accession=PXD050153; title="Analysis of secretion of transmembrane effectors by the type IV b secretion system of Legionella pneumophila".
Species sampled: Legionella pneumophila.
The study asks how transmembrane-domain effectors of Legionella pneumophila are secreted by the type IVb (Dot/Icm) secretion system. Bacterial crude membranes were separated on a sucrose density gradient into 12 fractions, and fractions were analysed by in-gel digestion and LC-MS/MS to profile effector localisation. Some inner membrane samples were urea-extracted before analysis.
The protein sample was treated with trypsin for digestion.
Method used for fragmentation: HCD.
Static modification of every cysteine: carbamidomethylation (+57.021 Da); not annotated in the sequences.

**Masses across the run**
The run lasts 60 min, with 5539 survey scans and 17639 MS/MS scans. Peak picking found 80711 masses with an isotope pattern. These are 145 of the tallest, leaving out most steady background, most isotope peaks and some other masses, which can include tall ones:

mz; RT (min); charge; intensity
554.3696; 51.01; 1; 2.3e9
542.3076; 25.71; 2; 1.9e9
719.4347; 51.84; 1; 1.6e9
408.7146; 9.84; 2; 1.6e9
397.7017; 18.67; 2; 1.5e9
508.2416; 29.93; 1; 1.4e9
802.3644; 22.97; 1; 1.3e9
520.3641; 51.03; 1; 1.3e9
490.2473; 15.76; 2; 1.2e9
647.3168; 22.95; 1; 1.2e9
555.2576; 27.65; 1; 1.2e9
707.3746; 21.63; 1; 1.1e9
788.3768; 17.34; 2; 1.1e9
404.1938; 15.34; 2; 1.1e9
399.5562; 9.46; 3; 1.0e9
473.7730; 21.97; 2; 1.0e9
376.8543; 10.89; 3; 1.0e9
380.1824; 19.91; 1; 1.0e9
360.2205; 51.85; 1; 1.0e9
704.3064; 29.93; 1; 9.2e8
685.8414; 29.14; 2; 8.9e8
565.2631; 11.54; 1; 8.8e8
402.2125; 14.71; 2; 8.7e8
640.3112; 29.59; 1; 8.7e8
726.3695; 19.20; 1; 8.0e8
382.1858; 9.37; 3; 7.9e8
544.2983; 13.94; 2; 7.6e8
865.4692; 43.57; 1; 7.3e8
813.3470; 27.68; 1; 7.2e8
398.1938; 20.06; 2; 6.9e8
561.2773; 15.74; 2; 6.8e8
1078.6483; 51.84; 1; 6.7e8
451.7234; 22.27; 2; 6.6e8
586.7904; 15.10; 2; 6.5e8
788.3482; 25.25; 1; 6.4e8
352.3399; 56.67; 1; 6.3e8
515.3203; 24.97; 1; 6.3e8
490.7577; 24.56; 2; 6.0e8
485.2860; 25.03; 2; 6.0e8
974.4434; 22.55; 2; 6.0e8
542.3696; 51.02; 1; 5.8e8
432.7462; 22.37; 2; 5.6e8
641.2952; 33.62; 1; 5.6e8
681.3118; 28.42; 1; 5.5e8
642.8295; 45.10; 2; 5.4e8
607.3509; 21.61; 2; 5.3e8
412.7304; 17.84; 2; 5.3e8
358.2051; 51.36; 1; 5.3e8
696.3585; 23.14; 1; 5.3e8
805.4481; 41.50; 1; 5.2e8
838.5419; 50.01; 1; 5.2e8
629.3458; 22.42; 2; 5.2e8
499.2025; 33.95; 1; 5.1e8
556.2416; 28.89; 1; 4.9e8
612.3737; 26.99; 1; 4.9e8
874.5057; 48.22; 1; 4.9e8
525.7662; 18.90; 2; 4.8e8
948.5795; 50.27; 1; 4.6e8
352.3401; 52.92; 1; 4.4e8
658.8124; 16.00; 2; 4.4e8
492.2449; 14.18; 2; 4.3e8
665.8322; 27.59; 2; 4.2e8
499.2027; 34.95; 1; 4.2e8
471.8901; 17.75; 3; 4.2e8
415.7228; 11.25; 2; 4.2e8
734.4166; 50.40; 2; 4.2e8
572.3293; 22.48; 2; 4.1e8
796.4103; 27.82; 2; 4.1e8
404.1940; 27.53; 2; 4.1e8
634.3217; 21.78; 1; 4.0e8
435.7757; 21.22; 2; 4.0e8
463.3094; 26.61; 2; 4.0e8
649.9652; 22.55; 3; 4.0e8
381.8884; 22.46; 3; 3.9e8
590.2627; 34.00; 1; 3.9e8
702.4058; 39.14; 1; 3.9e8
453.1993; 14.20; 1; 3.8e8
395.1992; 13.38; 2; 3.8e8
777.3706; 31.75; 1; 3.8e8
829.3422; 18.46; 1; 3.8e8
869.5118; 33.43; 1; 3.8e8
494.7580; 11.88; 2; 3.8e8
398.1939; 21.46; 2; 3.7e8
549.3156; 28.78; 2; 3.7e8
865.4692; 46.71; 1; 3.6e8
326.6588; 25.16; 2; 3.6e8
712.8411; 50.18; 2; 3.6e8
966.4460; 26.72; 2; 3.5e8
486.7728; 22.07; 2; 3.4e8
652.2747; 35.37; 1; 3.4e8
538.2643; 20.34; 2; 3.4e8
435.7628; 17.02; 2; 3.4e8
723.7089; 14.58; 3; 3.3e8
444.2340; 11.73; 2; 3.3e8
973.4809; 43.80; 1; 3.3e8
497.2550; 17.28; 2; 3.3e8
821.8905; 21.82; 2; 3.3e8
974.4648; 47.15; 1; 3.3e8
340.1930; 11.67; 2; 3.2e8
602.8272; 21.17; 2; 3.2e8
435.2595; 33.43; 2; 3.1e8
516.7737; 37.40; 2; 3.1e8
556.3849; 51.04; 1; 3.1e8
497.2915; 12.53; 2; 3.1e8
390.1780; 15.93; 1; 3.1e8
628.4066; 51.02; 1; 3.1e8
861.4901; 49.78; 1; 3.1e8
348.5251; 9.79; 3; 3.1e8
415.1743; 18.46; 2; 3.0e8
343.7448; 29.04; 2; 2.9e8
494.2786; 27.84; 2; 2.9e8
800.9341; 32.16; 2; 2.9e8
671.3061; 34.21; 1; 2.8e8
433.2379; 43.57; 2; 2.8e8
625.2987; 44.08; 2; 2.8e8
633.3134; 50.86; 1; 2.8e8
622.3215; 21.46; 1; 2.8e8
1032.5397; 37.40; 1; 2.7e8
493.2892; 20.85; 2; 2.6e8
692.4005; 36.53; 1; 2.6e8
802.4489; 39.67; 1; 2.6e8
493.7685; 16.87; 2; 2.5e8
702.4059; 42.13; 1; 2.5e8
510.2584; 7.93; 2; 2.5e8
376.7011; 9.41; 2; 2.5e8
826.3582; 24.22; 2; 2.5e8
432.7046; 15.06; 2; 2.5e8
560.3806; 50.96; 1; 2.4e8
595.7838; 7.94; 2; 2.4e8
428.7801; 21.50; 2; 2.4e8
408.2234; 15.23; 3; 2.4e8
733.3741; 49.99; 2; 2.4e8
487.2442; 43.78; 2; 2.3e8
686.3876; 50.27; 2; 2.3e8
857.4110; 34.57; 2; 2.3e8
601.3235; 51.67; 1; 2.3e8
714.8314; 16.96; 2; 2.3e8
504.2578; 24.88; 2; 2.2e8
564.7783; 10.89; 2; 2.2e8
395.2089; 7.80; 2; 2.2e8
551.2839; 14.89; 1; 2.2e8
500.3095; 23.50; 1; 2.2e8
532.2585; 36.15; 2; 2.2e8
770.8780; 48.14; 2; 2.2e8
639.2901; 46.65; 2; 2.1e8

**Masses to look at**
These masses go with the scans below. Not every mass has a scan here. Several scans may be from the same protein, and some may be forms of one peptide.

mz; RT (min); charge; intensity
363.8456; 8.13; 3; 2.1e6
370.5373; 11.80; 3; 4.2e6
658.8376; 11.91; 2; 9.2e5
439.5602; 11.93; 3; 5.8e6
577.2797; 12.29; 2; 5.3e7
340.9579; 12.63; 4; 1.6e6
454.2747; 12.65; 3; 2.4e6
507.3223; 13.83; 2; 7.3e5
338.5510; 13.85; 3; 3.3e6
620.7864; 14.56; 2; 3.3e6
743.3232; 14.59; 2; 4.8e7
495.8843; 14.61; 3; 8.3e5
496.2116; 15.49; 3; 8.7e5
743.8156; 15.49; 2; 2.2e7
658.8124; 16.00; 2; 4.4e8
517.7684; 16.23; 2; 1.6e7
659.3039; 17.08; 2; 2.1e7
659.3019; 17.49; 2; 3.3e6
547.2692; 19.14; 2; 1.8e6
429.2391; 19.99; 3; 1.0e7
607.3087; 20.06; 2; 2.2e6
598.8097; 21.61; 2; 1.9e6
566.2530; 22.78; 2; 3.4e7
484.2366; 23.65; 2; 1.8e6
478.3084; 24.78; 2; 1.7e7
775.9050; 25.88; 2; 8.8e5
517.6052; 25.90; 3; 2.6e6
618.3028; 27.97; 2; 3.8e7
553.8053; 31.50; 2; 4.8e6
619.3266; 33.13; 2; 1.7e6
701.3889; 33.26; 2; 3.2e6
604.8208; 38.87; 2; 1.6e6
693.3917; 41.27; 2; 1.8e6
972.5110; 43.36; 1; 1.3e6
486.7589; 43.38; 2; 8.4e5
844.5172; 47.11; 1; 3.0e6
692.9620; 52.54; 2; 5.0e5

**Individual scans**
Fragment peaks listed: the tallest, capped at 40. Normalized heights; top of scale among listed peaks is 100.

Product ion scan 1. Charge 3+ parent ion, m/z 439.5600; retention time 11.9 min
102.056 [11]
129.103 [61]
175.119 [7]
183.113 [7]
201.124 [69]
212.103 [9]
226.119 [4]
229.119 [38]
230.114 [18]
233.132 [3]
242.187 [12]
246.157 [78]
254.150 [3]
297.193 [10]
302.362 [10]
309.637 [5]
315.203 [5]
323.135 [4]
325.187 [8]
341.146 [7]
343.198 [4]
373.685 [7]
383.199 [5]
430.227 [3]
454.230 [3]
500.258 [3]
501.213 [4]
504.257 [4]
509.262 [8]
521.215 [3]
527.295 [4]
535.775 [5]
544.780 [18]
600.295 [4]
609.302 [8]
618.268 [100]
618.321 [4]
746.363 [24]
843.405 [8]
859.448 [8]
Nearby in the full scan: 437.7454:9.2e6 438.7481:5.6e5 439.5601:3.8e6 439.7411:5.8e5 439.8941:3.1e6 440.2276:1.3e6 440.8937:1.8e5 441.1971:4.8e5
Possible peptides:
* VEAGTLKPCDAR (99%)
Interpreted peaks: 102.056 imm E, 175.119 y1+, 201.124 a2+, 212.103 int. AGT-H2O, 229.119 b2+, 230.114 int. AGT, 242.187 int. LK, 246.157 y2+, 309.637 y5++, 343.198 int. AGTL, 373.685 y6++, 430.227 y7++, 500.258 y9-H2O++, 501.213 int. KPCD, 509.262 y9++, 521.215 y4+, 535.775 y10-H2O++, 544.780 y10++, 600.295 y11-H2O++, 609.302 y11++, 618.268 y5+, 746.363 y6+, 859.448 y7+

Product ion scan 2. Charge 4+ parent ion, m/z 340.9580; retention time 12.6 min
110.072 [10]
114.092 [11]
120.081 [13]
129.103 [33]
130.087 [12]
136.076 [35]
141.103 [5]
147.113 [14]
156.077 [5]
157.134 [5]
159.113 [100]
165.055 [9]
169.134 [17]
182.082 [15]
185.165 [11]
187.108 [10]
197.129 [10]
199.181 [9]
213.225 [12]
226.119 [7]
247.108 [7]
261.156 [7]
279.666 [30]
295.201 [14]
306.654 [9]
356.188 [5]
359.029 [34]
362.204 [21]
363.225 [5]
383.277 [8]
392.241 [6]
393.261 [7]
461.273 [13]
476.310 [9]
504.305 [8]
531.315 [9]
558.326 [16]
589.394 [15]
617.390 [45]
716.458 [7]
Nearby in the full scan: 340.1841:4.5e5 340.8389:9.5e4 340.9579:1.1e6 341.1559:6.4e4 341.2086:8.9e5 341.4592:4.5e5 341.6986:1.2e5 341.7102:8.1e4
Possible peptides:
* SVIIRPHPVTNK (99%)
Interpreted peaks: 110.072 imm H, 129.103 y1-H2O+, 130.087 y1-NH3+, 147.113 y1+, 159.113 a2+, 169.134 int. PV-CO, 187.108 b2+, 197.129 int. PV, 261.156 y2+, 279.666 y5++, 362.204 y3+, 383.277 int. IIR, 392.241 y10+++, 461.273 y4+, 504.305 int. IRPH, 531.315 y9++, 558.326 y5+

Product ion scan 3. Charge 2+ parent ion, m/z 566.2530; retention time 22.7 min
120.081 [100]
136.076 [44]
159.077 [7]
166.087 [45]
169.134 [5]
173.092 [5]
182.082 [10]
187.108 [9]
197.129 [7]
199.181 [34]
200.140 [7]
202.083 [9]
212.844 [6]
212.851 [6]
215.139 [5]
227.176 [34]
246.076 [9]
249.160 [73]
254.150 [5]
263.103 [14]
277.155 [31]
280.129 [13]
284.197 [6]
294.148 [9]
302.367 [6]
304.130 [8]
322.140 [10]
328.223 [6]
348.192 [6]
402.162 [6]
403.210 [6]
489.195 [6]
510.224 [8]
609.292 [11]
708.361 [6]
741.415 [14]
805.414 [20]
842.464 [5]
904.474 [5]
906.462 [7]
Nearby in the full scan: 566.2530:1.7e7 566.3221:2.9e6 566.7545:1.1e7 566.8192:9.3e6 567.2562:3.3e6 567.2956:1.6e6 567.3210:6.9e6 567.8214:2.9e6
Possible peptides:
* YIATDNSSNF (30%)
* YLATDNSSNF (30%)
* something else (40%)
Mass alone cannot separate the I and L versions.
Interpreted peaks for the first candidate: 120.081 imm F, 136.076 imm Y, 166.087 y1+, 173.092 int. AT, 202.083 int. NS, 249.160 a2+, 263.103 y2-NH3+, 277.155 b2+, 280.129 y2+, 348.192 b3+, 402.162 int. ATDN

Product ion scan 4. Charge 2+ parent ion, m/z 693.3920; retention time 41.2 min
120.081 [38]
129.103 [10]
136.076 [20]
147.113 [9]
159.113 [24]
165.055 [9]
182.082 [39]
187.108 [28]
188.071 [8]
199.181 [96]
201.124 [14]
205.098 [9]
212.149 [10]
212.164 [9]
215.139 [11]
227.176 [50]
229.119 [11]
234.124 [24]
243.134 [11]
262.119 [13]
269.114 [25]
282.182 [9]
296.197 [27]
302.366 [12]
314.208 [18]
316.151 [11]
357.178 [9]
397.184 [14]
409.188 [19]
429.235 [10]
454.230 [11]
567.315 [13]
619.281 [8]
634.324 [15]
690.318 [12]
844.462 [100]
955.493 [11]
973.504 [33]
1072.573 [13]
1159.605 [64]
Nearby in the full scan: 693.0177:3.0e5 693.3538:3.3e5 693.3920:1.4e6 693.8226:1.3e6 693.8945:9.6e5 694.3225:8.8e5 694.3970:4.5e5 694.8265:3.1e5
Possible peptides:
* ILSVEPINELMK (99%)
Interpreted peaks: 129.103 y1-H2O+, 147.113 y1+, 159.113 int. SV-CO, 187.108 int. SV, 199.181 a2+, 201.124 int. LS, 215.139 int. EL-CO, 227.176 b2+, 229.119 int. VE, 243.134 int. EL, 296.197 b3-H2O+, 314.208 b3+, 316.151 int. SVE, 357.178 int. INE, 429.235 int. LSVE, 454.230 int. EPIN, 567.315 int. PINEL, 634.324 y5+, 844.462 y7+, 955.493 y8-H2O+, 973.504 y8+, 1072.573 y9+, 1159.605 y10+

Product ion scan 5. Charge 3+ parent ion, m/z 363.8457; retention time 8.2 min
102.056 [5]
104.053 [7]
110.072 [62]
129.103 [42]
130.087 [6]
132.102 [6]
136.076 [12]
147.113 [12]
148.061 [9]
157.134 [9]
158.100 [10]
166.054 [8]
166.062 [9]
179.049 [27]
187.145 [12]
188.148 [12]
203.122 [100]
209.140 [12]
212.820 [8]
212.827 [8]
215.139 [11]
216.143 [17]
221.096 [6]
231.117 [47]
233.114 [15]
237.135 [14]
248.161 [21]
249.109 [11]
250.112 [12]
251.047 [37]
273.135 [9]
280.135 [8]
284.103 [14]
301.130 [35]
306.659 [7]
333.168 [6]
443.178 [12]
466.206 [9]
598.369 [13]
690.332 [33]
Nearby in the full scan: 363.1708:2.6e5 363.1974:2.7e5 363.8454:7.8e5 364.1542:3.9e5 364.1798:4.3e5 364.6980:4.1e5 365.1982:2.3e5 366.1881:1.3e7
Possible peptides:
* VYHPETDTK (65%)
* something else (35%)
Interpreted peaks: 102.056 imm E, 110.072 imm H, 129.103 y1-H2O+, 130.087 y1-NH3+, 136.076 imm Y, 147.113 y1+, 248.161 y2+, 443.178 int. PETD, 690.332 y6+

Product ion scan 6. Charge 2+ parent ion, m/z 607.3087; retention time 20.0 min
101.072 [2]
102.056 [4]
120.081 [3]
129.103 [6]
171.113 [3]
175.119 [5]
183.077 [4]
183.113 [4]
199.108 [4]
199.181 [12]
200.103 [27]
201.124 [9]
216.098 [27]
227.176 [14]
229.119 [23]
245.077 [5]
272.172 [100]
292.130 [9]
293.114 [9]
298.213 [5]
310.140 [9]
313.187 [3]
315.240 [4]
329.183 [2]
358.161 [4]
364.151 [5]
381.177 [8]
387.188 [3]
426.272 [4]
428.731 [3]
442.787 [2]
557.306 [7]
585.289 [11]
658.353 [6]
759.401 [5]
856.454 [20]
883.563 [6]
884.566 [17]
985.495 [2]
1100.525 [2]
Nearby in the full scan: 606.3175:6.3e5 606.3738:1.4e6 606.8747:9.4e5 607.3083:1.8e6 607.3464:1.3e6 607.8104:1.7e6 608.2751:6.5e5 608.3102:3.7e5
Possible peptides:
* LDEPTTGLDPR (99%)
Interpreted peaks: 102.056 imm E, 171.113 int. GL, 175.119 y1+, 199.108 int. PT, 201.124 a2+, 229.119 b2+, 245.077 int. DE, 272.172 y2+, 358.161 b3+, 387.188 int. TGLD, 428.731 y8++, 557.306 y5+, 585.289 int. PTTGLD, 658.353 y6+, 759.401 y7+, 856.454 y8+, 985.495 y9+, 1100.525 y10+

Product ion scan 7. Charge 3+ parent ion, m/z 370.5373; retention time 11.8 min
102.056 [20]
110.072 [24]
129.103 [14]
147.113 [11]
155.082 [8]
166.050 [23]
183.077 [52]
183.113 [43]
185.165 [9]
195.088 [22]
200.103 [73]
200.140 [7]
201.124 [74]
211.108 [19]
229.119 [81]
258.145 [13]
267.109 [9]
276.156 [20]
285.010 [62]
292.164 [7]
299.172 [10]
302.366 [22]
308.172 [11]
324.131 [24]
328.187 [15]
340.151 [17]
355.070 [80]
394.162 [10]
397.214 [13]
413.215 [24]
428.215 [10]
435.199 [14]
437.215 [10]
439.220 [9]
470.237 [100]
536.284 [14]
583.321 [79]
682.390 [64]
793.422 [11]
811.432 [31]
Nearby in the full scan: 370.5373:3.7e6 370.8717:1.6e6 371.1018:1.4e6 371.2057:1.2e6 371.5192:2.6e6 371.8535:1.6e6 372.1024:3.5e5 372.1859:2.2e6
Possible peptides:
* AQVEVIGHEK (50%)
* AQVEVLGHEK (50%)
Mass alone cannot separate the I and L versions.
Interpreted peaks for the first candidate: 102.056 imm E, 110.072 imm H, 129.103 y1-H2O+, 147.113 y1+, 183.077 b2-NH3+, 195.088 int. GH, 200.103 b2+, 201.124 int. VE-CO, 211.108 int. VE-H2O, 229.119 int. VE, 258.145 y2-H2O+, 267.109 int. HE, 276.156 y2+, 292.164 y5++, 299.172 b3+, 308.172 int. IGH, 324.131 int. GHE, 328.187 int. VEV, 397.214 y7-H2O++, 413.215 y3+, 428.215 b4+, 437.215 int. IGHE, 470.237 y4+, 583.321 y5+, 682.390 y6+, 793.422 y7-H2O+, 811.432 y7+

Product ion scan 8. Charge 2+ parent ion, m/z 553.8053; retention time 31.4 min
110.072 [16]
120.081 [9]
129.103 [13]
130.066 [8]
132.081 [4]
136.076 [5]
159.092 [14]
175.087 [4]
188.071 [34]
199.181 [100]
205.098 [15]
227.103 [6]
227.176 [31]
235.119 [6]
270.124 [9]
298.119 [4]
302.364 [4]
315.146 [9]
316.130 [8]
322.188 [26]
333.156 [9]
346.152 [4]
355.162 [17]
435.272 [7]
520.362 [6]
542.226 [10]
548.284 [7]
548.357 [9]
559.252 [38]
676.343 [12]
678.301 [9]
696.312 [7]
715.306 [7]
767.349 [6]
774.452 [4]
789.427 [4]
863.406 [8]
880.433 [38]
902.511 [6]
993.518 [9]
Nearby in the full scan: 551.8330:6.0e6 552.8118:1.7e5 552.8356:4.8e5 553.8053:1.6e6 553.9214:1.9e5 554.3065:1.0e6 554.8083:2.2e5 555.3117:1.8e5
Possible peptides:
* IILAHPEQW (99%)
Interpreted peaks: 110.072 imm H, 159.092 imm W, 199.181 a2+, 205.098 y1+, 227.103 int. PE, 227.176 b2+, 235.119 int. HP, 315.146 y2-H2O+, 316.130 y2-NH3+, 322.188 int. LAH, 333.156 y2+, 355.162 int. PEQ, 435.272 int. ILAH, 520.362 a5+, 542.226 y4-NH3+, 548.357 b5+, 559.252 y4+, 678.301 y5-H2O+, 696.312 y5+, 767.349 y6+, 774.452 b7+, 863.406 y7-NH3+, 880.433 y7+, 902.511 b8+, 993.518 y8+

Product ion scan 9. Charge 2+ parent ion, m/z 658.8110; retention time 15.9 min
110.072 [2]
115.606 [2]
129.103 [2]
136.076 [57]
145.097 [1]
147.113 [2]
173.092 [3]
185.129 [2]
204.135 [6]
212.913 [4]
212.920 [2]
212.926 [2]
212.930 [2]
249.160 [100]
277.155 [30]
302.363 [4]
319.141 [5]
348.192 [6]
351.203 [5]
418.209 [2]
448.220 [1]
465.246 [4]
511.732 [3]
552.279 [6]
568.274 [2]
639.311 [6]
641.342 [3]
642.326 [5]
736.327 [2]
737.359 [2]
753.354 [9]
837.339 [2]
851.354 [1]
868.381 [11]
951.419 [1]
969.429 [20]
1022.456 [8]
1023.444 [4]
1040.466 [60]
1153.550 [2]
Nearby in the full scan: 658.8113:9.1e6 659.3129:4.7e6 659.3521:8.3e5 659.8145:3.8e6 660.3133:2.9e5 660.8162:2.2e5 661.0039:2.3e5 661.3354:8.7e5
Possible peptides:
* YIATDNSSNFGK (50%)
* YLATDNSSNFGK (50%)
Mass alone cannot separate the I and L versions.
Interpreted peaks for the first candidate: 129.103 y1-H2O+, 136.076 imm Y, 145.097 int. AT-CO, 147.113 y1+, 173.092 int. AT, 185.129 int. IA, 204.135 y2+, 249.160 a2+, 277.155 b2+, 319.141 int. NFG, 348.192 b3+, 351.203 y3+, 448.220 y4-NH3+, 465.246 y4+, 511.732 y10-H2O++, 552.279 y5+, 568.274 y11-H2O++, 639.311 y6+, 736.327 y7-NH3+, 753.354 y7+, 851.354 y8-NH3+, 868.381 y8+, 951.419 y9-H2O+, 969.429 y9+, 1022.456 y10-H2O+, 1023.444 y10-NH3+, 1040.466 y10+, 1153.550 y11+

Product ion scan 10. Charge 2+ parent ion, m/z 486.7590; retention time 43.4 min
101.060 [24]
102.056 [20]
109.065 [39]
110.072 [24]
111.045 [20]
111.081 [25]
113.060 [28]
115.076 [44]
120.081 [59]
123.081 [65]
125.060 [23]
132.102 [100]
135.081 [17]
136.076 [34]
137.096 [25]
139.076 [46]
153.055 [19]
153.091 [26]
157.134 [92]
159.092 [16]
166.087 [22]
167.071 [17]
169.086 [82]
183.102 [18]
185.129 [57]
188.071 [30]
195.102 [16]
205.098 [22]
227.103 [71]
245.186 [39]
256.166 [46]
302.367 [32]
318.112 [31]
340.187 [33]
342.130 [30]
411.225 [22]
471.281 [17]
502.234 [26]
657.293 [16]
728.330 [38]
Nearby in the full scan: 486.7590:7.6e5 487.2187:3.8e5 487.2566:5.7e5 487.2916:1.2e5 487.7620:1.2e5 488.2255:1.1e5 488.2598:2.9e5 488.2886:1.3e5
Possible peptides:
* AIAMDPELL (99%)
Interpreted peaks: 102.056 imm E, 132.102 y1+, 157.134 a2+, 185.129 b2+, 245.186 y2+, 256.166 b3+, 318.112 int. AMD, 340.187 int. PEL, 342.130 int. DPE, 471.281 y4+, 502.234 b5+, 728.330 b7+

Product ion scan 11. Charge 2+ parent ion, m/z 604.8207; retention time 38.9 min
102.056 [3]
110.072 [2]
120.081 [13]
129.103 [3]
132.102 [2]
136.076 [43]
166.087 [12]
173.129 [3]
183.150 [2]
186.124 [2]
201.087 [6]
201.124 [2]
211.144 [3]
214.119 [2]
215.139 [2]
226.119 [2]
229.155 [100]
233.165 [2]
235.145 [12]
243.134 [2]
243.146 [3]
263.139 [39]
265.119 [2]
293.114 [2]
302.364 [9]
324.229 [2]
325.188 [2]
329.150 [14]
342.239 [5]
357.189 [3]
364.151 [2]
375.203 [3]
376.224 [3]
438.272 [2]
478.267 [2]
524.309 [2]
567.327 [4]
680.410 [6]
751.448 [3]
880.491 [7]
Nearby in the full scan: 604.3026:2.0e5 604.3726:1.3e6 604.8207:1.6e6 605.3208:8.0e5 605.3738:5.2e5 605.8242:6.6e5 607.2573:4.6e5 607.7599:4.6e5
Possible peptides:
* NKNPLIAEYF (99%)
Interpreted peaks: 102.056 imm E, 120.081 imm F, 136.076 imm Y, 166.087 y1+, 226.119 b2-NH3+, 243.146 b2+, 324.229 int. PLI, 325.188 int. NPL, 329.150 y2+, 357.189 b3+, 364.151 int. AEY, 376.224 b7++, 438.272 int. NPLI, 524.309 int. PLIAE, 567.327 b5+, 680.410 b6+, 751.448 b7+, 880.491 b8+

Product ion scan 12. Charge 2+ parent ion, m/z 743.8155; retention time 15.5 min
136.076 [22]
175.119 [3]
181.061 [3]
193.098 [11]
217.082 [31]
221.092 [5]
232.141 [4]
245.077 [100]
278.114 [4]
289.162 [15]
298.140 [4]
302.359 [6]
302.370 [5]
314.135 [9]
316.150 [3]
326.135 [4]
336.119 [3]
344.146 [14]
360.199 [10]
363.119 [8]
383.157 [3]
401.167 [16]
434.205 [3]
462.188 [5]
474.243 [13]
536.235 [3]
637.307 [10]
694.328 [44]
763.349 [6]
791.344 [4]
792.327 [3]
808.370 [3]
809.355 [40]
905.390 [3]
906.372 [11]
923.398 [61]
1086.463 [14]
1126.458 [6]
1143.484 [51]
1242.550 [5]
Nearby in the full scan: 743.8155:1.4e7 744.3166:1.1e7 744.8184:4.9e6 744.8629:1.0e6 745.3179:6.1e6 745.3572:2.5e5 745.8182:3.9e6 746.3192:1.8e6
Possible peptides:
* DEVGYNN(+0.98)GYNAGGR (99%)
Interpreted peaks: 136.076 imm Y, 175.119 y1+, 193.098 int. GY-CO, 217.082 a2+, 221.092 int. GY, 232.141 y2+, 245.077 b2+, 278.114 int. YN, 289.162 y3+, 316.150 a3+, 326.135 b3-H2O+, 336.119 int. N(+0.98)GY, 344.146 b3+, 360.199 y4+, 383.157 b4-H2O+, 401.167 b4+, 434.205 int. VGYN, 474.243 y5+, 637.307 y6+, 694.328 y7+, 792.327 y8-NH3+, 809.355 y8+, 906.372 y9-NH3+, 923.398 y9+, 1086.463 y10+, 1126.458 y11-NH3+, 1143.484 y11+, 1242.550 y12+

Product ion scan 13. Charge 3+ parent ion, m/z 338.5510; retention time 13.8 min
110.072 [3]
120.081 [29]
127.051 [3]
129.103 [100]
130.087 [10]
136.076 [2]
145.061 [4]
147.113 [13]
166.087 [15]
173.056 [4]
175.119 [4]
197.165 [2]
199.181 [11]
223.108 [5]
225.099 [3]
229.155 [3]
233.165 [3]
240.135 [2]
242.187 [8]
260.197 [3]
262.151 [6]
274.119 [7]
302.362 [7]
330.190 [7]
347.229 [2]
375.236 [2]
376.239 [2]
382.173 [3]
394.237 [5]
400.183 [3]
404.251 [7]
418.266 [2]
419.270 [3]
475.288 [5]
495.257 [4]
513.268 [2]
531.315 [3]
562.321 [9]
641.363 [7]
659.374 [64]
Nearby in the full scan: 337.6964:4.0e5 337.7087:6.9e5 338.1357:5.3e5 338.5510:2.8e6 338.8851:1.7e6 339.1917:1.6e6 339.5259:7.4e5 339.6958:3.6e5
Possible peptides:
* LLKPSAGSIK (99%)
Interpreted peaks: 129.103 y1-H2O+, 130.087 y1-NH3+, 147.113 y1+, 199.181 a2+, 242.187 y2-H2O+, 260.197 y2+, 330.190 y7++, 347.229 y3+, 394.237 y8++, 400.183 int. PSAGS, 404.251 y4+, 475.288 y5+, 513.268 int. PSAGSI, 562.321 y6+, 641.363 y7-H2O+, 659.374 y7+

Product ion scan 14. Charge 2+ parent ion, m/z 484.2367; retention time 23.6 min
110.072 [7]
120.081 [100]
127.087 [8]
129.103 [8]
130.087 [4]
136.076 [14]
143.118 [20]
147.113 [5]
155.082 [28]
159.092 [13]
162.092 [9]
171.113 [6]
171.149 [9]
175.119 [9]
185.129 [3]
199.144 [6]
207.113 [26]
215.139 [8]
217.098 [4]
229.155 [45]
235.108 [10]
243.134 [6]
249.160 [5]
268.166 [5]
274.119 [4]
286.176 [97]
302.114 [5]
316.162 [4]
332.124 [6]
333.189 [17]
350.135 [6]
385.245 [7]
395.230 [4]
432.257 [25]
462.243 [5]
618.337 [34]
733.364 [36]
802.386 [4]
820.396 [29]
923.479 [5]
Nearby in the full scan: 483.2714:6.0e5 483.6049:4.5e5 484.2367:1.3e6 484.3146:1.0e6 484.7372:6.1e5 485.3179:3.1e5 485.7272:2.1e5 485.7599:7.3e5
Possible peptides:
* FSDWVSAR (99%)
Interpreted peaks: 120.081 imm F, 159.092 imm W, 175.119 y1+, 207.113 a2+, 217.098 b2-H2O+, 235.108 b2+, 274.119 int. DW-CO, 302.114 int. DW, 316.162 y3-NH3+, 332.124 b3-H2O+, 333.189 y3+, 350.135 b3+, 432.257 y4+, 618.337 y5+, 733.364 y6+, 802.386 y7-H2O+, 820.396 y7+

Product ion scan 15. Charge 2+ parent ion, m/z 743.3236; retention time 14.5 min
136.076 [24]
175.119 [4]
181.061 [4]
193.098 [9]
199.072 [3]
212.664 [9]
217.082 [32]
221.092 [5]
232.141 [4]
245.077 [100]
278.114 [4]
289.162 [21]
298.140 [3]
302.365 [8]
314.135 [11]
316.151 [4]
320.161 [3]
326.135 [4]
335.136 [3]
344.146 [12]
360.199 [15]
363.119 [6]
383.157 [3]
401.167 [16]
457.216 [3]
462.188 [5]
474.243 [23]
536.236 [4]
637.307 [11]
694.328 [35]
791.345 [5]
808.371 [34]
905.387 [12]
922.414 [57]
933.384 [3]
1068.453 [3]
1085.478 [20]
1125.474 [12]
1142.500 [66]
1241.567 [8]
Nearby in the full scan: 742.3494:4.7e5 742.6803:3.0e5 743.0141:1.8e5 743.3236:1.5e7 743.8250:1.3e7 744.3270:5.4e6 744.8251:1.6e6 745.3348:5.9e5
Against scan 12, the neutral mass is about 0.98 Da lighter. Shared peaks include that scan's b4+, y1+, y2+, y3+, y4+, y5+, y6+ and y7+. Shifted by that mass: that scan's y8+ to 808.371, y9+ to 922.414, y10+ to 1085.478, y11+ to 1142.500, y12+ to 1241.567.
Possible peptides:
* DEVGYNNGYNAGGR (99%)
Interpreted peaks: 136.076 imm Y, 175.119 y1+, 193.098 int. GY-CO, 217.082 a2+, 221.092 int. GY, 232.141 y2+, 245.077 b2+, 278.114 int. YN, 289.162 y3+, 316.151 a3+, 320.161 int. VGY, 326.135 b3-H2O+, 335.136 int. GYN, 344.146 b3+, 360.199 y4+, 383.157 b4-H2O+, 401.167 b4+, 457.216 y5-NH3+, 474.243 y5+, 637.307 y6+, 694.328 y7+, 791.345 y8-NH3+, 808.371 y8+, 905.387 y9-NH3+, 922.414 y9+, 1068.453 y10-NH3+, 1085.478 y10+, 1125.474 y11-NH3+, 1142.500 y11+, 1241.567 y12+

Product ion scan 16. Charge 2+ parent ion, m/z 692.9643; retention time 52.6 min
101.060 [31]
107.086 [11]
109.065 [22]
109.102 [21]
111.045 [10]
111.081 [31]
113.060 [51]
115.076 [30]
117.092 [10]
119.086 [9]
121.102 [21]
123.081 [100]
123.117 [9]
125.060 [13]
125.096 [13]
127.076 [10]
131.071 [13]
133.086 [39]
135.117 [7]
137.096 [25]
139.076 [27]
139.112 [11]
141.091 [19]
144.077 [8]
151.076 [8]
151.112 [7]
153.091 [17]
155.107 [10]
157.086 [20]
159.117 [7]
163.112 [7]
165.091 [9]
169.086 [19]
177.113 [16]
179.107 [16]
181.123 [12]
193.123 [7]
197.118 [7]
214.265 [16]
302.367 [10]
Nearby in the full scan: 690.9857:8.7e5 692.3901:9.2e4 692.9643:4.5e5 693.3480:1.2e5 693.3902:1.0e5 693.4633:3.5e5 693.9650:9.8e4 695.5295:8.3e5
Possible peptides: none found

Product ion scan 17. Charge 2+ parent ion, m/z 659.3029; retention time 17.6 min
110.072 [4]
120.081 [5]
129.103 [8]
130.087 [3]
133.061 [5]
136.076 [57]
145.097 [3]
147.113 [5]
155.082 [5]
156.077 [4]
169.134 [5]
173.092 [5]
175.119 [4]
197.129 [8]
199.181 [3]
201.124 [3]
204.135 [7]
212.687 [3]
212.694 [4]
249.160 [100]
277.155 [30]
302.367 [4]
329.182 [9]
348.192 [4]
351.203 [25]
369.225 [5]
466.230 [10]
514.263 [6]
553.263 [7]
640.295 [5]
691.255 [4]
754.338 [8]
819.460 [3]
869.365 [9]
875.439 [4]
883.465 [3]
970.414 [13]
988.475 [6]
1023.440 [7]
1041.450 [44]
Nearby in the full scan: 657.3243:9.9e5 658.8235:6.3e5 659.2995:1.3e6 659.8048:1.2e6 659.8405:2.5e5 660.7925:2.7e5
Possible peptides:
* YIATDNSSN(+0.98)FGK (50%)
* YLATDNSSN(+0.98)FGK (50%)
Mass alone cannot separate the I and L versions.
Interpreted peaks for the first candidate: 120.081 imm F, 129.103 y1-H2O+, 130.087 y1-NH3+, 136.076 imm Y, 145.097 int. AT-CO, 147.113 y1+, 155.082 int. AT-H2O, 173.092 int. AT, 204.135 y2+, 249.160 a2+, 277.155 b2+, 348.192 b3+, 351.203 y3+, 466.230 y4+, 553.263 y5+, 640.295 y6+, 754.338 y7+, 869.365 y8+, 970.414 y9+, 1023.440 y10-H2O+, 1041.450 y10+

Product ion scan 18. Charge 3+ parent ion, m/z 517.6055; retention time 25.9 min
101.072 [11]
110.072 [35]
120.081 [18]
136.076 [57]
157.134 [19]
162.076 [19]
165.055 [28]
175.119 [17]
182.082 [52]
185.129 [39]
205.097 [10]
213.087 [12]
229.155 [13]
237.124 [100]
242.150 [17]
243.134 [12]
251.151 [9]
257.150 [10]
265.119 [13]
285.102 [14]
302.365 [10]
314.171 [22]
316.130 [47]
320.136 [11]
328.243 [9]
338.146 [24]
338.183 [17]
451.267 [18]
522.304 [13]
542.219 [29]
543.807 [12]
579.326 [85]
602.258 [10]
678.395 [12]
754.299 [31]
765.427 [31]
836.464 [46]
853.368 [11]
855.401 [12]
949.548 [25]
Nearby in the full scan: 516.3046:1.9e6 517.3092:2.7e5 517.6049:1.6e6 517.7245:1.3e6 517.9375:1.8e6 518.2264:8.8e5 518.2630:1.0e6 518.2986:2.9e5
Possible peptides:
* TYQ(+0.98)AHLASVGAIYR (95%)
Interpreted peaks: 110.072 imm H, 136.076 imm Y, 157.134 int. LA-CO, 175.119 y1+, 185.129 int. LA, 237.124 a2+, 242.150 int. GAI, 251.151 int. HL, 265.119 b2+, 338.146 int. Q(+0.98)AH, 338.183 y2+, 451.267 y3+, 522.304 y4+, 543.807 y10++, 579.326 y5+, 602.258 b5+, 678.395 y6+, 765.427 y7+, 836.464 y8+, 855.401 b8-H2O+, 949.548 y9+

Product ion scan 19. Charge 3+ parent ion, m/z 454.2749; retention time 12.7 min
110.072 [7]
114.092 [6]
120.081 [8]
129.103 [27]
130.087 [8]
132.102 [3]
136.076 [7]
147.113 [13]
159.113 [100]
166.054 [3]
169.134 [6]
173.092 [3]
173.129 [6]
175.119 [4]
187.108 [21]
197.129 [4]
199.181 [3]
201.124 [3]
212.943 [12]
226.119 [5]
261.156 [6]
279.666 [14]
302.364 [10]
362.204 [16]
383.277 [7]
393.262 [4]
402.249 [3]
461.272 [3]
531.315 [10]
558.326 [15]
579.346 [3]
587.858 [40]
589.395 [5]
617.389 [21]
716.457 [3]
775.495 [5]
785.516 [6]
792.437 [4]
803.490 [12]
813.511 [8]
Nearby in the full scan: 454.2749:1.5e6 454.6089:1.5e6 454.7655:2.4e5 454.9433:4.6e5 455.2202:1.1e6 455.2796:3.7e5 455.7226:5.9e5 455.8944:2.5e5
The same neutral mass as scan 2, at another charge and at about the same time. Shared peaks include scan 2's b2+, y1+, y2+, y3+, y4+, y5+, y5++ and y9++.
Possible peptides:
* SVIIRPHPVTNK (99%)
Interpreted peaks: 110.072 imm H, 129.103 y1-H2O+, 130.087 y1-NH3+, 147.113 y1+, 159.113 a2+, 169.134 int. PV-CO, 173.092 y3-NH3++, 173.129 int. VT-CO, 187.108 b2+, 197.129 int. PV, 201.124 int. VT, 261.156 y2+, 279.666 y5++, 362.204 y3+, 383.277 int. IIR, 402.249 b7++, 461.272 y4+, 531.315 y9++, 558.326 y5+, 579.346 y10-NH3++, 587.858 y10++, 775.495 a7+, 792.437 y7+, 803.490 b7+

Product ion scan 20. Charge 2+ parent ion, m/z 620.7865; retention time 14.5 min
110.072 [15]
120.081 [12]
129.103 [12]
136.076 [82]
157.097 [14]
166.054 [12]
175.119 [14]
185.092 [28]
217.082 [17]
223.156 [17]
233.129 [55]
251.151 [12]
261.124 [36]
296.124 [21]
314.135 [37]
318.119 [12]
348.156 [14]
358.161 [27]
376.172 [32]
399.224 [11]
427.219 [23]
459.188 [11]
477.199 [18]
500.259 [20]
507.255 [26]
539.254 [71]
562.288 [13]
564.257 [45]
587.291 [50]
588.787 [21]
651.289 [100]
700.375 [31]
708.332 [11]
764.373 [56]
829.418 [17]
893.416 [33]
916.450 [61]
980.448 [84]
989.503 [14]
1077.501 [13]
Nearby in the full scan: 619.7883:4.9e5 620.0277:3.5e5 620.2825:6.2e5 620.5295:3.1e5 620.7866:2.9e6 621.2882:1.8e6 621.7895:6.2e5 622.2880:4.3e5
Possible peptides:
* YPSELSGGM(+15.99)QR (99%)
Interpreted peaks: 136.076 imm Y, 157.097 int. PS-CO, 175.119 y1+, 185.092 int. PS, 217.082 int. SE, 233.129 a2+, 261.124 b2+, 296.124 int. PSE-H2O, 314.135 int. PSE, 348.156 b3+, 427.219 int. PSEL, 459.188 b4-H2O+, 477.199 b4+, 500.259 y5-CH4SO+, 507.255 y10-CH4SO++, 539.254 y10++, 564.257 y5+, 587.291 y6-CH4SO+, 588.787 precursor-CH4SO++, 651.289 y6+, 700.375 y7-CH4SO+, 764.373 y7+, 829.418 y8-CH4SO+, 893.416 y8+, 916.450 y9-CH4SO+, 980.448 y9+, 1077.501 y10+

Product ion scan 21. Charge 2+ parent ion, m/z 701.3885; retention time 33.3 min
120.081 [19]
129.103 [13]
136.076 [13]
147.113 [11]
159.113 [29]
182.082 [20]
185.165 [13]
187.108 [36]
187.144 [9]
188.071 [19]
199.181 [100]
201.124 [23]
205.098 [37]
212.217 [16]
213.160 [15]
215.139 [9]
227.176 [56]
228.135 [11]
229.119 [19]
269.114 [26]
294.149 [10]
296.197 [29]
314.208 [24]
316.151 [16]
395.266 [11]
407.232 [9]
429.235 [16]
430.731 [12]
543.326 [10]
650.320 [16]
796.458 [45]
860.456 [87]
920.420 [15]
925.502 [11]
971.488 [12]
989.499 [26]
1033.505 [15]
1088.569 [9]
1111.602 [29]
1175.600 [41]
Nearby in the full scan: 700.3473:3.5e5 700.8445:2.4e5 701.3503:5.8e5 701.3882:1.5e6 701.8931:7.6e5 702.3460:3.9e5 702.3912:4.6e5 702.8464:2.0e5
Against scan 4, this peptide measures about 15.99 Da heavier. Recurring here: that scan's b2+, b3+ and y1+. Shifted by that mass: scan 4's y5+ to 650.320, y7+ to 860.456, y8+ to 989.499, y9+ to 1088.569, y10+ to 1175.600.
Possible peptides:
* ILSVEPINELM(+15.99)K (99%)
Interpreted peaks: 129.103 y1-H2O+, 147.113 y1+, 159.113 int. SV-CO, 187.108 int. SV, 199.181 a2+, 201.124 int. LS, 227.176 b2+, 228.135 int. IN, 229.119 int. VE, 294.149 y2+, 296.197 b3-H2O+, 314.208 b3+, 316.151 int. SVE, 395.266 b4-H2O+, 407.232 y3+, 429.235 int. LSVE, 430.731 y7++, 650.320 y5+, 796.458 y7-CH4SO+, 860.456 y7+, 925.502 y8-CH4SO+, 971.488 y8-H2O+, 989.499 y8+, 1088.569 y9+, 1111.602 y10-CH4SO+, 1175.600 y10+

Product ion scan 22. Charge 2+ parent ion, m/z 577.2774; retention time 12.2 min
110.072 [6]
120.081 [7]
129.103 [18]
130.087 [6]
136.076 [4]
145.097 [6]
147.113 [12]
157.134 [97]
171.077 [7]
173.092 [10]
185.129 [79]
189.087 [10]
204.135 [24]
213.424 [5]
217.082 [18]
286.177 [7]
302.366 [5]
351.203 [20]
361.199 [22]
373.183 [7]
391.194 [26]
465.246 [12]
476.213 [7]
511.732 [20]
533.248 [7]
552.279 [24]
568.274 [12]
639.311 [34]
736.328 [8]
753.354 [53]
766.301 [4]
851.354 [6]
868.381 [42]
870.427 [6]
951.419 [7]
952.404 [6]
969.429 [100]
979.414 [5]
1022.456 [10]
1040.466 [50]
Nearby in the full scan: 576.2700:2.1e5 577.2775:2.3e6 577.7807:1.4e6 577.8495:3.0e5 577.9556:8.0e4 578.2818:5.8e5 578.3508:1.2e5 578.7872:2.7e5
Possible peptides:
* IATDNSSNFGK (50%)
* LATDNSSNFGK (50%)
Mass alone cannot separate the I and L versions.
Interpreted peaks for the first candidate: 120.081 imm F, 129.103 y1-H2O+, 130.087 y1-NH3+, 145.097 int. AT-CO, 147.113 y1+, 157.134 a2+, 173.092 int. AT, 185.129 b2+, 189.087 int. TD-CO, 204.135 y2+, 217.082 int. TD, 286.177 b3+, 351.203 y3+, 465.246 y4+, 476.213 y9-H2O++, 511.732 y10-H2O++, 552.279 y5+, 568.274 precursor-H2O++, 639.311 y6+, 736.328 y7-NH3+, 753.354 y7+, 851.354 y8-NH3+, 868.381 y8+, 951.419 y9-H2O+, 952.404 y9-NH3+, 969.429 y9+, 1022.456 y10-H2O+, 1040.466 y10+

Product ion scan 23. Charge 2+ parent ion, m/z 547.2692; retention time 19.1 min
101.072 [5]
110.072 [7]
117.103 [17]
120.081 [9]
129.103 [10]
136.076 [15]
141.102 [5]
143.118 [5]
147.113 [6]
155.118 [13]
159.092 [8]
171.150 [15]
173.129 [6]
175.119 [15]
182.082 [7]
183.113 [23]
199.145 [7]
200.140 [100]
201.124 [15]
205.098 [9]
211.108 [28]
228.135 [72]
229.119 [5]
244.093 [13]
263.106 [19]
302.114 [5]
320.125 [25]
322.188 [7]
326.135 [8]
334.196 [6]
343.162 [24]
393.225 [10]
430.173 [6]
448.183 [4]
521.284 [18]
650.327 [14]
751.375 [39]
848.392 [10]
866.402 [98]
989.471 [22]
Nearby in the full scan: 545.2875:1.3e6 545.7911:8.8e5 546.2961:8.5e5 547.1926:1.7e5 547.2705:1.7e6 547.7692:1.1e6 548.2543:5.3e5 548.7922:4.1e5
Possible peptides:
* NLDTEQAFR (99%)
Interpreted peaks: 101.072 imm Q, 120.081 imm F, 175.119 y1+, 200.140 a2+, 201.124 int. LD-CO, 211.108 b2-NH3+, 228.135 b2+, 229.119 int. LD, 322.188 y2+, 326.135 b3-NH3+, 343.162 b3+, 393.225 y3+, 521.284 y4+, 650.327 y5+, 751.375 y6+, 848.392 y7-H2O+, 866.402 y7+

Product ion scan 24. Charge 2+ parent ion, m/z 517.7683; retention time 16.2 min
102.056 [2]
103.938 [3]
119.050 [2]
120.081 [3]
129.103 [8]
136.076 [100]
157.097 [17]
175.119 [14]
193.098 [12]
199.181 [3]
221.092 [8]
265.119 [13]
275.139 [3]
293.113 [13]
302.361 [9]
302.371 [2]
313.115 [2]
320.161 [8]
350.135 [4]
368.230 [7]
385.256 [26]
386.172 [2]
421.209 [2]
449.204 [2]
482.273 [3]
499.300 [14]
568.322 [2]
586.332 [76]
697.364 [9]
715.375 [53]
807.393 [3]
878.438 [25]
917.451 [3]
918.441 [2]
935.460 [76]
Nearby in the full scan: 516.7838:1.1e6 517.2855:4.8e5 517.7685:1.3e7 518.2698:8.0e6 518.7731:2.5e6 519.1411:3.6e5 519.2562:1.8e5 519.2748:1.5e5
Possible peptides:
* VGYQ(+0.98)SNPIR (99%)
Interpreted peaks: 129.103 a2+, 136.076 imm Y, 157.097 b2+, 175.119 y1+, 193.098 int. GY-CO, 221.092 int. GY, 265.119 int. YQ(+0.98)-CO, 293.113 int. YQ(+0.98), 320.161 b3+, 350.135 int. GYQ(+0.98), 368.230 y3-NH3+, 385.256 y3+, 421.209 a4+, 449.204 b4+, 482.273 y4-NH3+, 499.300 y4+, 568.322 y5-H2O+, 586.332 y5+, 697.364 y6-H2O+, 715.375 y6+, 878.438 y7+, 917.451 y8-H2O+, 918.441 y8-NH3+, 935.460 y8+

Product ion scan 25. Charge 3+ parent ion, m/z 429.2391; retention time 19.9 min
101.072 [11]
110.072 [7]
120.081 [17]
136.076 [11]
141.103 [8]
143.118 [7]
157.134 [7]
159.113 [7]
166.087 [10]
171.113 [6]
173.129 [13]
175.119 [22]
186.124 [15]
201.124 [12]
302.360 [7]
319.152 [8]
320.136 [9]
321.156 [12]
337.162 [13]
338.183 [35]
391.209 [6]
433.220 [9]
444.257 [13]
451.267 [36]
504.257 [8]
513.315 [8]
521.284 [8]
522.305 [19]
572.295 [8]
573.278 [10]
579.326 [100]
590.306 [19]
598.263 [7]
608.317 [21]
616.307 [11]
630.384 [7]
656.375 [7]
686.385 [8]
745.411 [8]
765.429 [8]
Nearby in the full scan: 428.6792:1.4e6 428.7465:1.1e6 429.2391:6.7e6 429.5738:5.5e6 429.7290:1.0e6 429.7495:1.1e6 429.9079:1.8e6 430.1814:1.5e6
Against scan 18, this peptide measures about 265.10 Da lighter. Shared peaks include that scan's y1+, y2+, y3+, y4+, y5+ and y7+. Shifted by that mass: scan 18's b5+ to 337.162 (b3+ here).
Possible peptides:
* QAHLASVGAIYR (99%)
Interpreted peaks: 101.072 a1+, 110.072 imm H, 136.076 imm Y, 175.119 y1+, 319.152 b3-H2O+, 320.136 b3-NH3+, 321.156 y2-NH3+, 337.162 b3+, 338.183 y2+, 433.220 b4-NH3+, 451.267 y3+, 504.257 b5-NH3+, 521.284 b5+, 522.305 y4+, 579.326 y5+, 590.306 b6-H2O+, 608.317 b6+, 765.429 y7+

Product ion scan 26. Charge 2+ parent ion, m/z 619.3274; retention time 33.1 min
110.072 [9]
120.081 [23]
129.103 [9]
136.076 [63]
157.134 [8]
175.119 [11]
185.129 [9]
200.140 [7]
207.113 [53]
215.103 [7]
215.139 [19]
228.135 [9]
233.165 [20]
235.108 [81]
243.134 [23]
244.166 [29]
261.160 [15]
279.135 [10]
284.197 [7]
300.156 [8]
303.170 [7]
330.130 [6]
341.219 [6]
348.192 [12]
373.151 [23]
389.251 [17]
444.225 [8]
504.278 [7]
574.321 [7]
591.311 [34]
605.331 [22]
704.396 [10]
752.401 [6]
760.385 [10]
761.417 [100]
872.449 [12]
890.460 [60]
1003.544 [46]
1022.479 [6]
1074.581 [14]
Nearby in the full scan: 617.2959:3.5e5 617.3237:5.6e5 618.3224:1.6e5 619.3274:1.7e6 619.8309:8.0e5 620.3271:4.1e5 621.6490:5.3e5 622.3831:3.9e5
Possible peptides:
* YALEGLSDTLR (99%)
Interpreted peaks: 136.076 imm Y, 157.134 int. AL-CO, 175.119 y1+, 185.129 int. AL, 207.113 a2+, 215.139 int. TL, 235.108 b2+, 243.134 int. LE, 300.156 int. LEG, 348.192 b3+, 389.251 y3+, 504.278 y4+, 591.311 y5+, 704.396 y6+, 761.417 y7+, 872.449 y8-H2O+, 890.460 y8+, 1003.544 y9+, 1074.581 y10+

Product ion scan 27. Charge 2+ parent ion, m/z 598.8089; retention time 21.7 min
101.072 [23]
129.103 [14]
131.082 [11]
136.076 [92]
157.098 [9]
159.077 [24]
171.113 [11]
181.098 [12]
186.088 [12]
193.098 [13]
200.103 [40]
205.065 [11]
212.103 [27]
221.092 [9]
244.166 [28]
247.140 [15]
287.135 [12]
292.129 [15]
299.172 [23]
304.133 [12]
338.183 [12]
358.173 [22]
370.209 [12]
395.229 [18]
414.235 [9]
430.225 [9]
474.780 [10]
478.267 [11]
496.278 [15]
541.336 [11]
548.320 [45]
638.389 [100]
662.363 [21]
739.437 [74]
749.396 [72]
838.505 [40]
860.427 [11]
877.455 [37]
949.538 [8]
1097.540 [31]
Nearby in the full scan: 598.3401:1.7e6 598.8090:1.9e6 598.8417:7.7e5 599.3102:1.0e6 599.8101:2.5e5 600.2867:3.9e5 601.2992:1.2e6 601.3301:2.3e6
Relative to scan 24, this peptide measures about 162.08 Da heavier. The peaks in common include that scan's b2+. Shifted by that mass: that scan's y6+ to 877.455 (y7+ here), y8+ to 1097.540 (y9+ here).
Possible peptides:
* VGYQSNPIRY (99%)
Interpreted peaks: 101.072 imm Q, 129.103 a2+, 136.076 imm Y, 157.098 b2+, 338.183 y2+, 430.225 y7-H2O++, 548.320 y4+, 662.363 y5+, 749.396 y6+, 860.427 y7-NH3+, 877.455 y7+, 1097.540 y9+

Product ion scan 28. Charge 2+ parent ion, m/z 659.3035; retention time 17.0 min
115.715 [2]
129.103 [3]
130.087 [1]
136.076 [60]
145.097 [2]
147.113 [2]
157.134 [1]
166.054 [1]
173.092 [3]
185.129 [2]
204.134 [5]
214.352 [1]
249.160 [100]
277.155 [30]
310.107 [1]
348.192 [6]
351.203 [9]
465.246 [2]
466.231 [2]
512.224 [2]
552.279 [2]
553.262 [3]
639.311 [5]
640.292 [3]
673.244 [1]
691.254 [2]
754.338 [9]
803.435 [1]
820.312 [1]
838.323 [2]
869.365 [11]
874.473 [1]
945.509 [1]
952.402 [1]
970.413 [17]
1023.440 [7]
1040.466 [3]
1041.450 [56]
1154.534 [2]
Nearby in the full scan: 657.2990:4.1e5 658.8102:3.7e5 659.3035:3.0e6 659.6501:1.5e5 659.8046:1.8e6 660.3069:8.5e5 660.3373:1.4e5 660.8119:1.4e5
Possible peptides:
* YIATDN(+0.98)SSNFGK (40%)
* YLATDN(+0.98)SSNFGK (40%)
* YIATDNSSN(+0.98)FGK (15%)
Interpreted peaks for the first candidate: 129.103 y1-H2O+, 130.087 y1-NH3+, 136.076 imm Y, 145.097 int. AT-CO, 147.113 y1+, 157.134 int. IA-CO, 173.092 int. AT, 185.129 int. IA, 204.134 y2+, 249.160 a2+, 277.155 b2+, 348.192 b3+, 351.203 y3+, 465.246 y4+, 512.224 y10-H2O++, 552.279 y5+, 639.311 y6+, 754.338 y7+, 869.365 y8+, 952.402 y9-H2O+, 970.413 y9+, 1023.440 y10-H2O+, 1041.450 y10+, 1154.534 y11+

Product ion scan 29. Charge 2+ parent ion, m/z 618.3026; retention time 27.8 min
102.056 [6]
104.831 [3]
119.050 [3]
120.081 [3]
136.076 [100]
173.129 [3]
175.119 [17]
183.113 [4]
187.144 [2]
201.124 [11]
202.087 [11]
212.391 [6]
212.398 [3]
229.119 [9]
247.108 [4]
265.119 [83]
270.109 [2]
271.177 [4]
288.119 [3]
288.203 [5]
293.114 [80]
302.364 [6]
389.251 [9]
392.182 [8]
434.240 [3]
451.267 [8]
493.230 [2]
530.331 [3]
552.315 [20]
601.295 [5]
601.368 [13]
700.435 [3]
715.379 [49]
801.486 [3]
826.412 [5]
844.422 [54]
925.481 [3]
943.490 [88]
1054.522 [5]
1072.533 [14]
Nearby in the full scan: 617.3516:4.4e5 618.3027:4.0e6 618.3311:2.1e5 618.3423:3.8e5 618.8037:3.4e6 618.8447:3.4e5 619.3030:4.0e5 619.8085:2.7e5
Possible peptides:
* YEVEYTYLR (99%)
Interpreted peaks: 102.056 imm E, 136.076 imm Y, 175.119 y1+, 201.124 int. EV-CO, 229.119 int. EV, 265.119 a2+, 271.177 y2-NH3+, 288.203 y2+, 293.114 b2+, 392.182 b3+, 434.240 y3-NH3+, 451.267 y3+, 493.230 int. VEYT, 552.315 y4+, 715.379 y5+, 826.412 y6-H2O+, 844.422 y6+, 925.481 y7-H2O+, 943.490 y7+, 1054.522 y8-H2O+, 1072.533 y8+

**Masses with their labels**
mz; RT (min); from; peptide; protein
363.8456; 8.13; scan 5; VYHPETDTK (uncertain); pla, if the peptide is right
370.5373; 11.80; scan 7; AQVEVIGHEK (I or L uncertain); Lysophospholipid acyltransferase family protein (A0AAN5Q0D3)
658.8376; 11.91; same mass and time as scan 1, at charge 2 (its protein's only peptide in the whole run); VEAGTLKPCDAR; rpmI (rests on one peptide)
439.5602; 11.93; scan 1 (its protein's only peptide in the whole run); VEAGTLKPCDAR; rpmI (rests on one peptide)
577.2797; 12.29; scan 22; IATDNSSNFGK (I or L uncertain); Opacity protein-like surface antigen (A0A378K2V1)
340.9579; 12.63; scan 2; SVIIRPHPVTNK; Uncharacterized protein (Q5ZXG0)
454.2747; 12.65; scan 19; SVIIRPHPVTNK; Uncharacterized protein (Q5ZXG0)
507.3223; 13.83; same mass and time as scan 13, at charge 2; LLKPSAGSIK; ATP-binding cassette domain-containing protein (A0AAN5T110)
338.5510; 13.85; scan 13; LLKPSAGSIK; ATP-binding cassette domain-containing protein (A0AAN5T110)
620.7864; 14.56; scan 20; YPSELSGGM(+15.99)QR; ATP-binding cassette domain-containing protein (A0AAN5T110)
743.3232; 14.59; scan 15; DEVGYNNGYNAGGR; Opacity protein-like surface antigen (A0A378K2V1)
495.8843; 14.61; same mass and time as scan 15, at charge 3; DEVGYNNGYNAGGR; Opacity protein-like surface antigen (A0A378K2V1)
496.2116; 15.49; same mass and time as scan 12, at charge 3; DEVGYNN(+0.98)GYNAGGR; Opacity protein-like surface antigen (A0A378K2V1)
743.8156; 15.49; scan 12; DEVGYNN(+0.98)GYNAGGR; Opacity protein-like surface antigen (A0A378K2V1)
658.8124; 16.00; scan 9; YIATDNSSNFGK (I or L uncertain); Opacity protein-like surface antigen (A0A378K2V1)
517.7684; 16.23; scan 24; VGYQ(+0.98)SNPIR; Opacity protein-like surface antigen (A0A378K2V1)
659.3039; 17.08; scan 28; YIATDN(+0.98)SSNFGK (site uncertain); Opacity protein-like surface antigen (A0A378K2V1)
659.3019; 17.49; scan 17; YIATDNSSN(+0.98)FGK (I or L uncertain); Opacity protein-like surface antigen (A0A378K2V1)
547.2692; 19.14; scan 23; NLDTEQAFR; ATP-binding cassette domain-containing protein (A0AAN5T110)
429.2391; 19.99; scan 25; QAHLASVGAIYR; Opacity protein-like surface antigen (A0A378K2V1)
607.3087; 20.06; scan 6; LDEPTTGLDPR; ATP-binding cassette domain-containing protein (A0AAN5T110)
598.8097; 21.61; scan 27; VGYQSNPIRY; Opacity protein-like surface antigen (A0A378K2V1)
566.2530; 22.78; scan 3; YIATDNSSNF (only a guess); Opacity protein-like surface antigen (A0A378K2V1), if the peptide is right
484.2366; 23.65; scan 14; FSDWVSAR; pla
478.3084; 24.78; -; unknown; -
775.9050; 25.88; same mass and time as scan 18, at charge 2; TYQ(+0.98)AHLASVGAIYR; Opacity protein-like surface antigen (A0A378K2V1)
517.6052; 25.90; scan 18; TYQ(+0.98)AHLASVGAIYR; Opacity protein-like surface antigen (A0A378K2V1)
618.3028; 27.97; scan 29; YEVEYTYLR; Opacity protein-like surface antigen (A0A378K2V1)
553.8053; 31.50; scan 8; IILAHPEQW; Lysophospholipid acyltransferase family protein (A0AAN5Q0D3)
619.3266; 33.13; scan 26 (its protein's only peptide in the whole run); YALEGLSDTLR; KR domain-containing protein (A0A2S6F027) (rests on one peptide)
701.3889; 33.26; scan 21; ILSVEPINELM(+15.99)K; ATP-binding cassette domain-containing protein (A0AAN5T110)
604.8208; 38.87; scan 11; NKNPLIAEYF; ATP-binding cassette domain-containing protein (A0AAN5T110)
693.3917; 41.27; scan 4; ILSVEPINELMK; ATP-binding cassette domain-containing protein (A0AAN5T110)
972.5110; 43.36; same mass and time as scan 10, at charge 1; AIAMDPELL; ATP-binding cassette domain-containing protein (A0AAN5T110)
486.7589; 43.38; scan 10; AIAMDPELL; ATP-binding cassette domain-containing protein (A0AAN5T110)
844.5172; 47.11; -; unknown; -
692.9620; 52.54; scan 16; unknown; -

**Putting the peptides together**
- Scans 4, 6, 10, 11, 13, 20, 21 and 23: 7 peptides of ATP-binding cassette domain-containing protein (JBJ86_09740, A0AAN5T110). These scans cover residues 54-63, 71-79, 139-149, 156-164, 166-176 and 221-242 of its 245 residues.
- Scans 7 and 8: 2 peptides of Lysophospholipid acyltransferase family protein (JBK99_08470, A0AAN5Q0D3). These scans cover residues 79-88 and 263-271 of its 281 residues.
- Scans 9, 12, 15, 17, 18, 22, 24, 25, 27, 28 and 29: 8 peptides of Opacity protein-like surface antigen (JBJ86_09400, A0A378K2V1). These scans cover residues 50-81 and 180-205 of its 212 residues. Scan 3 may belong here too.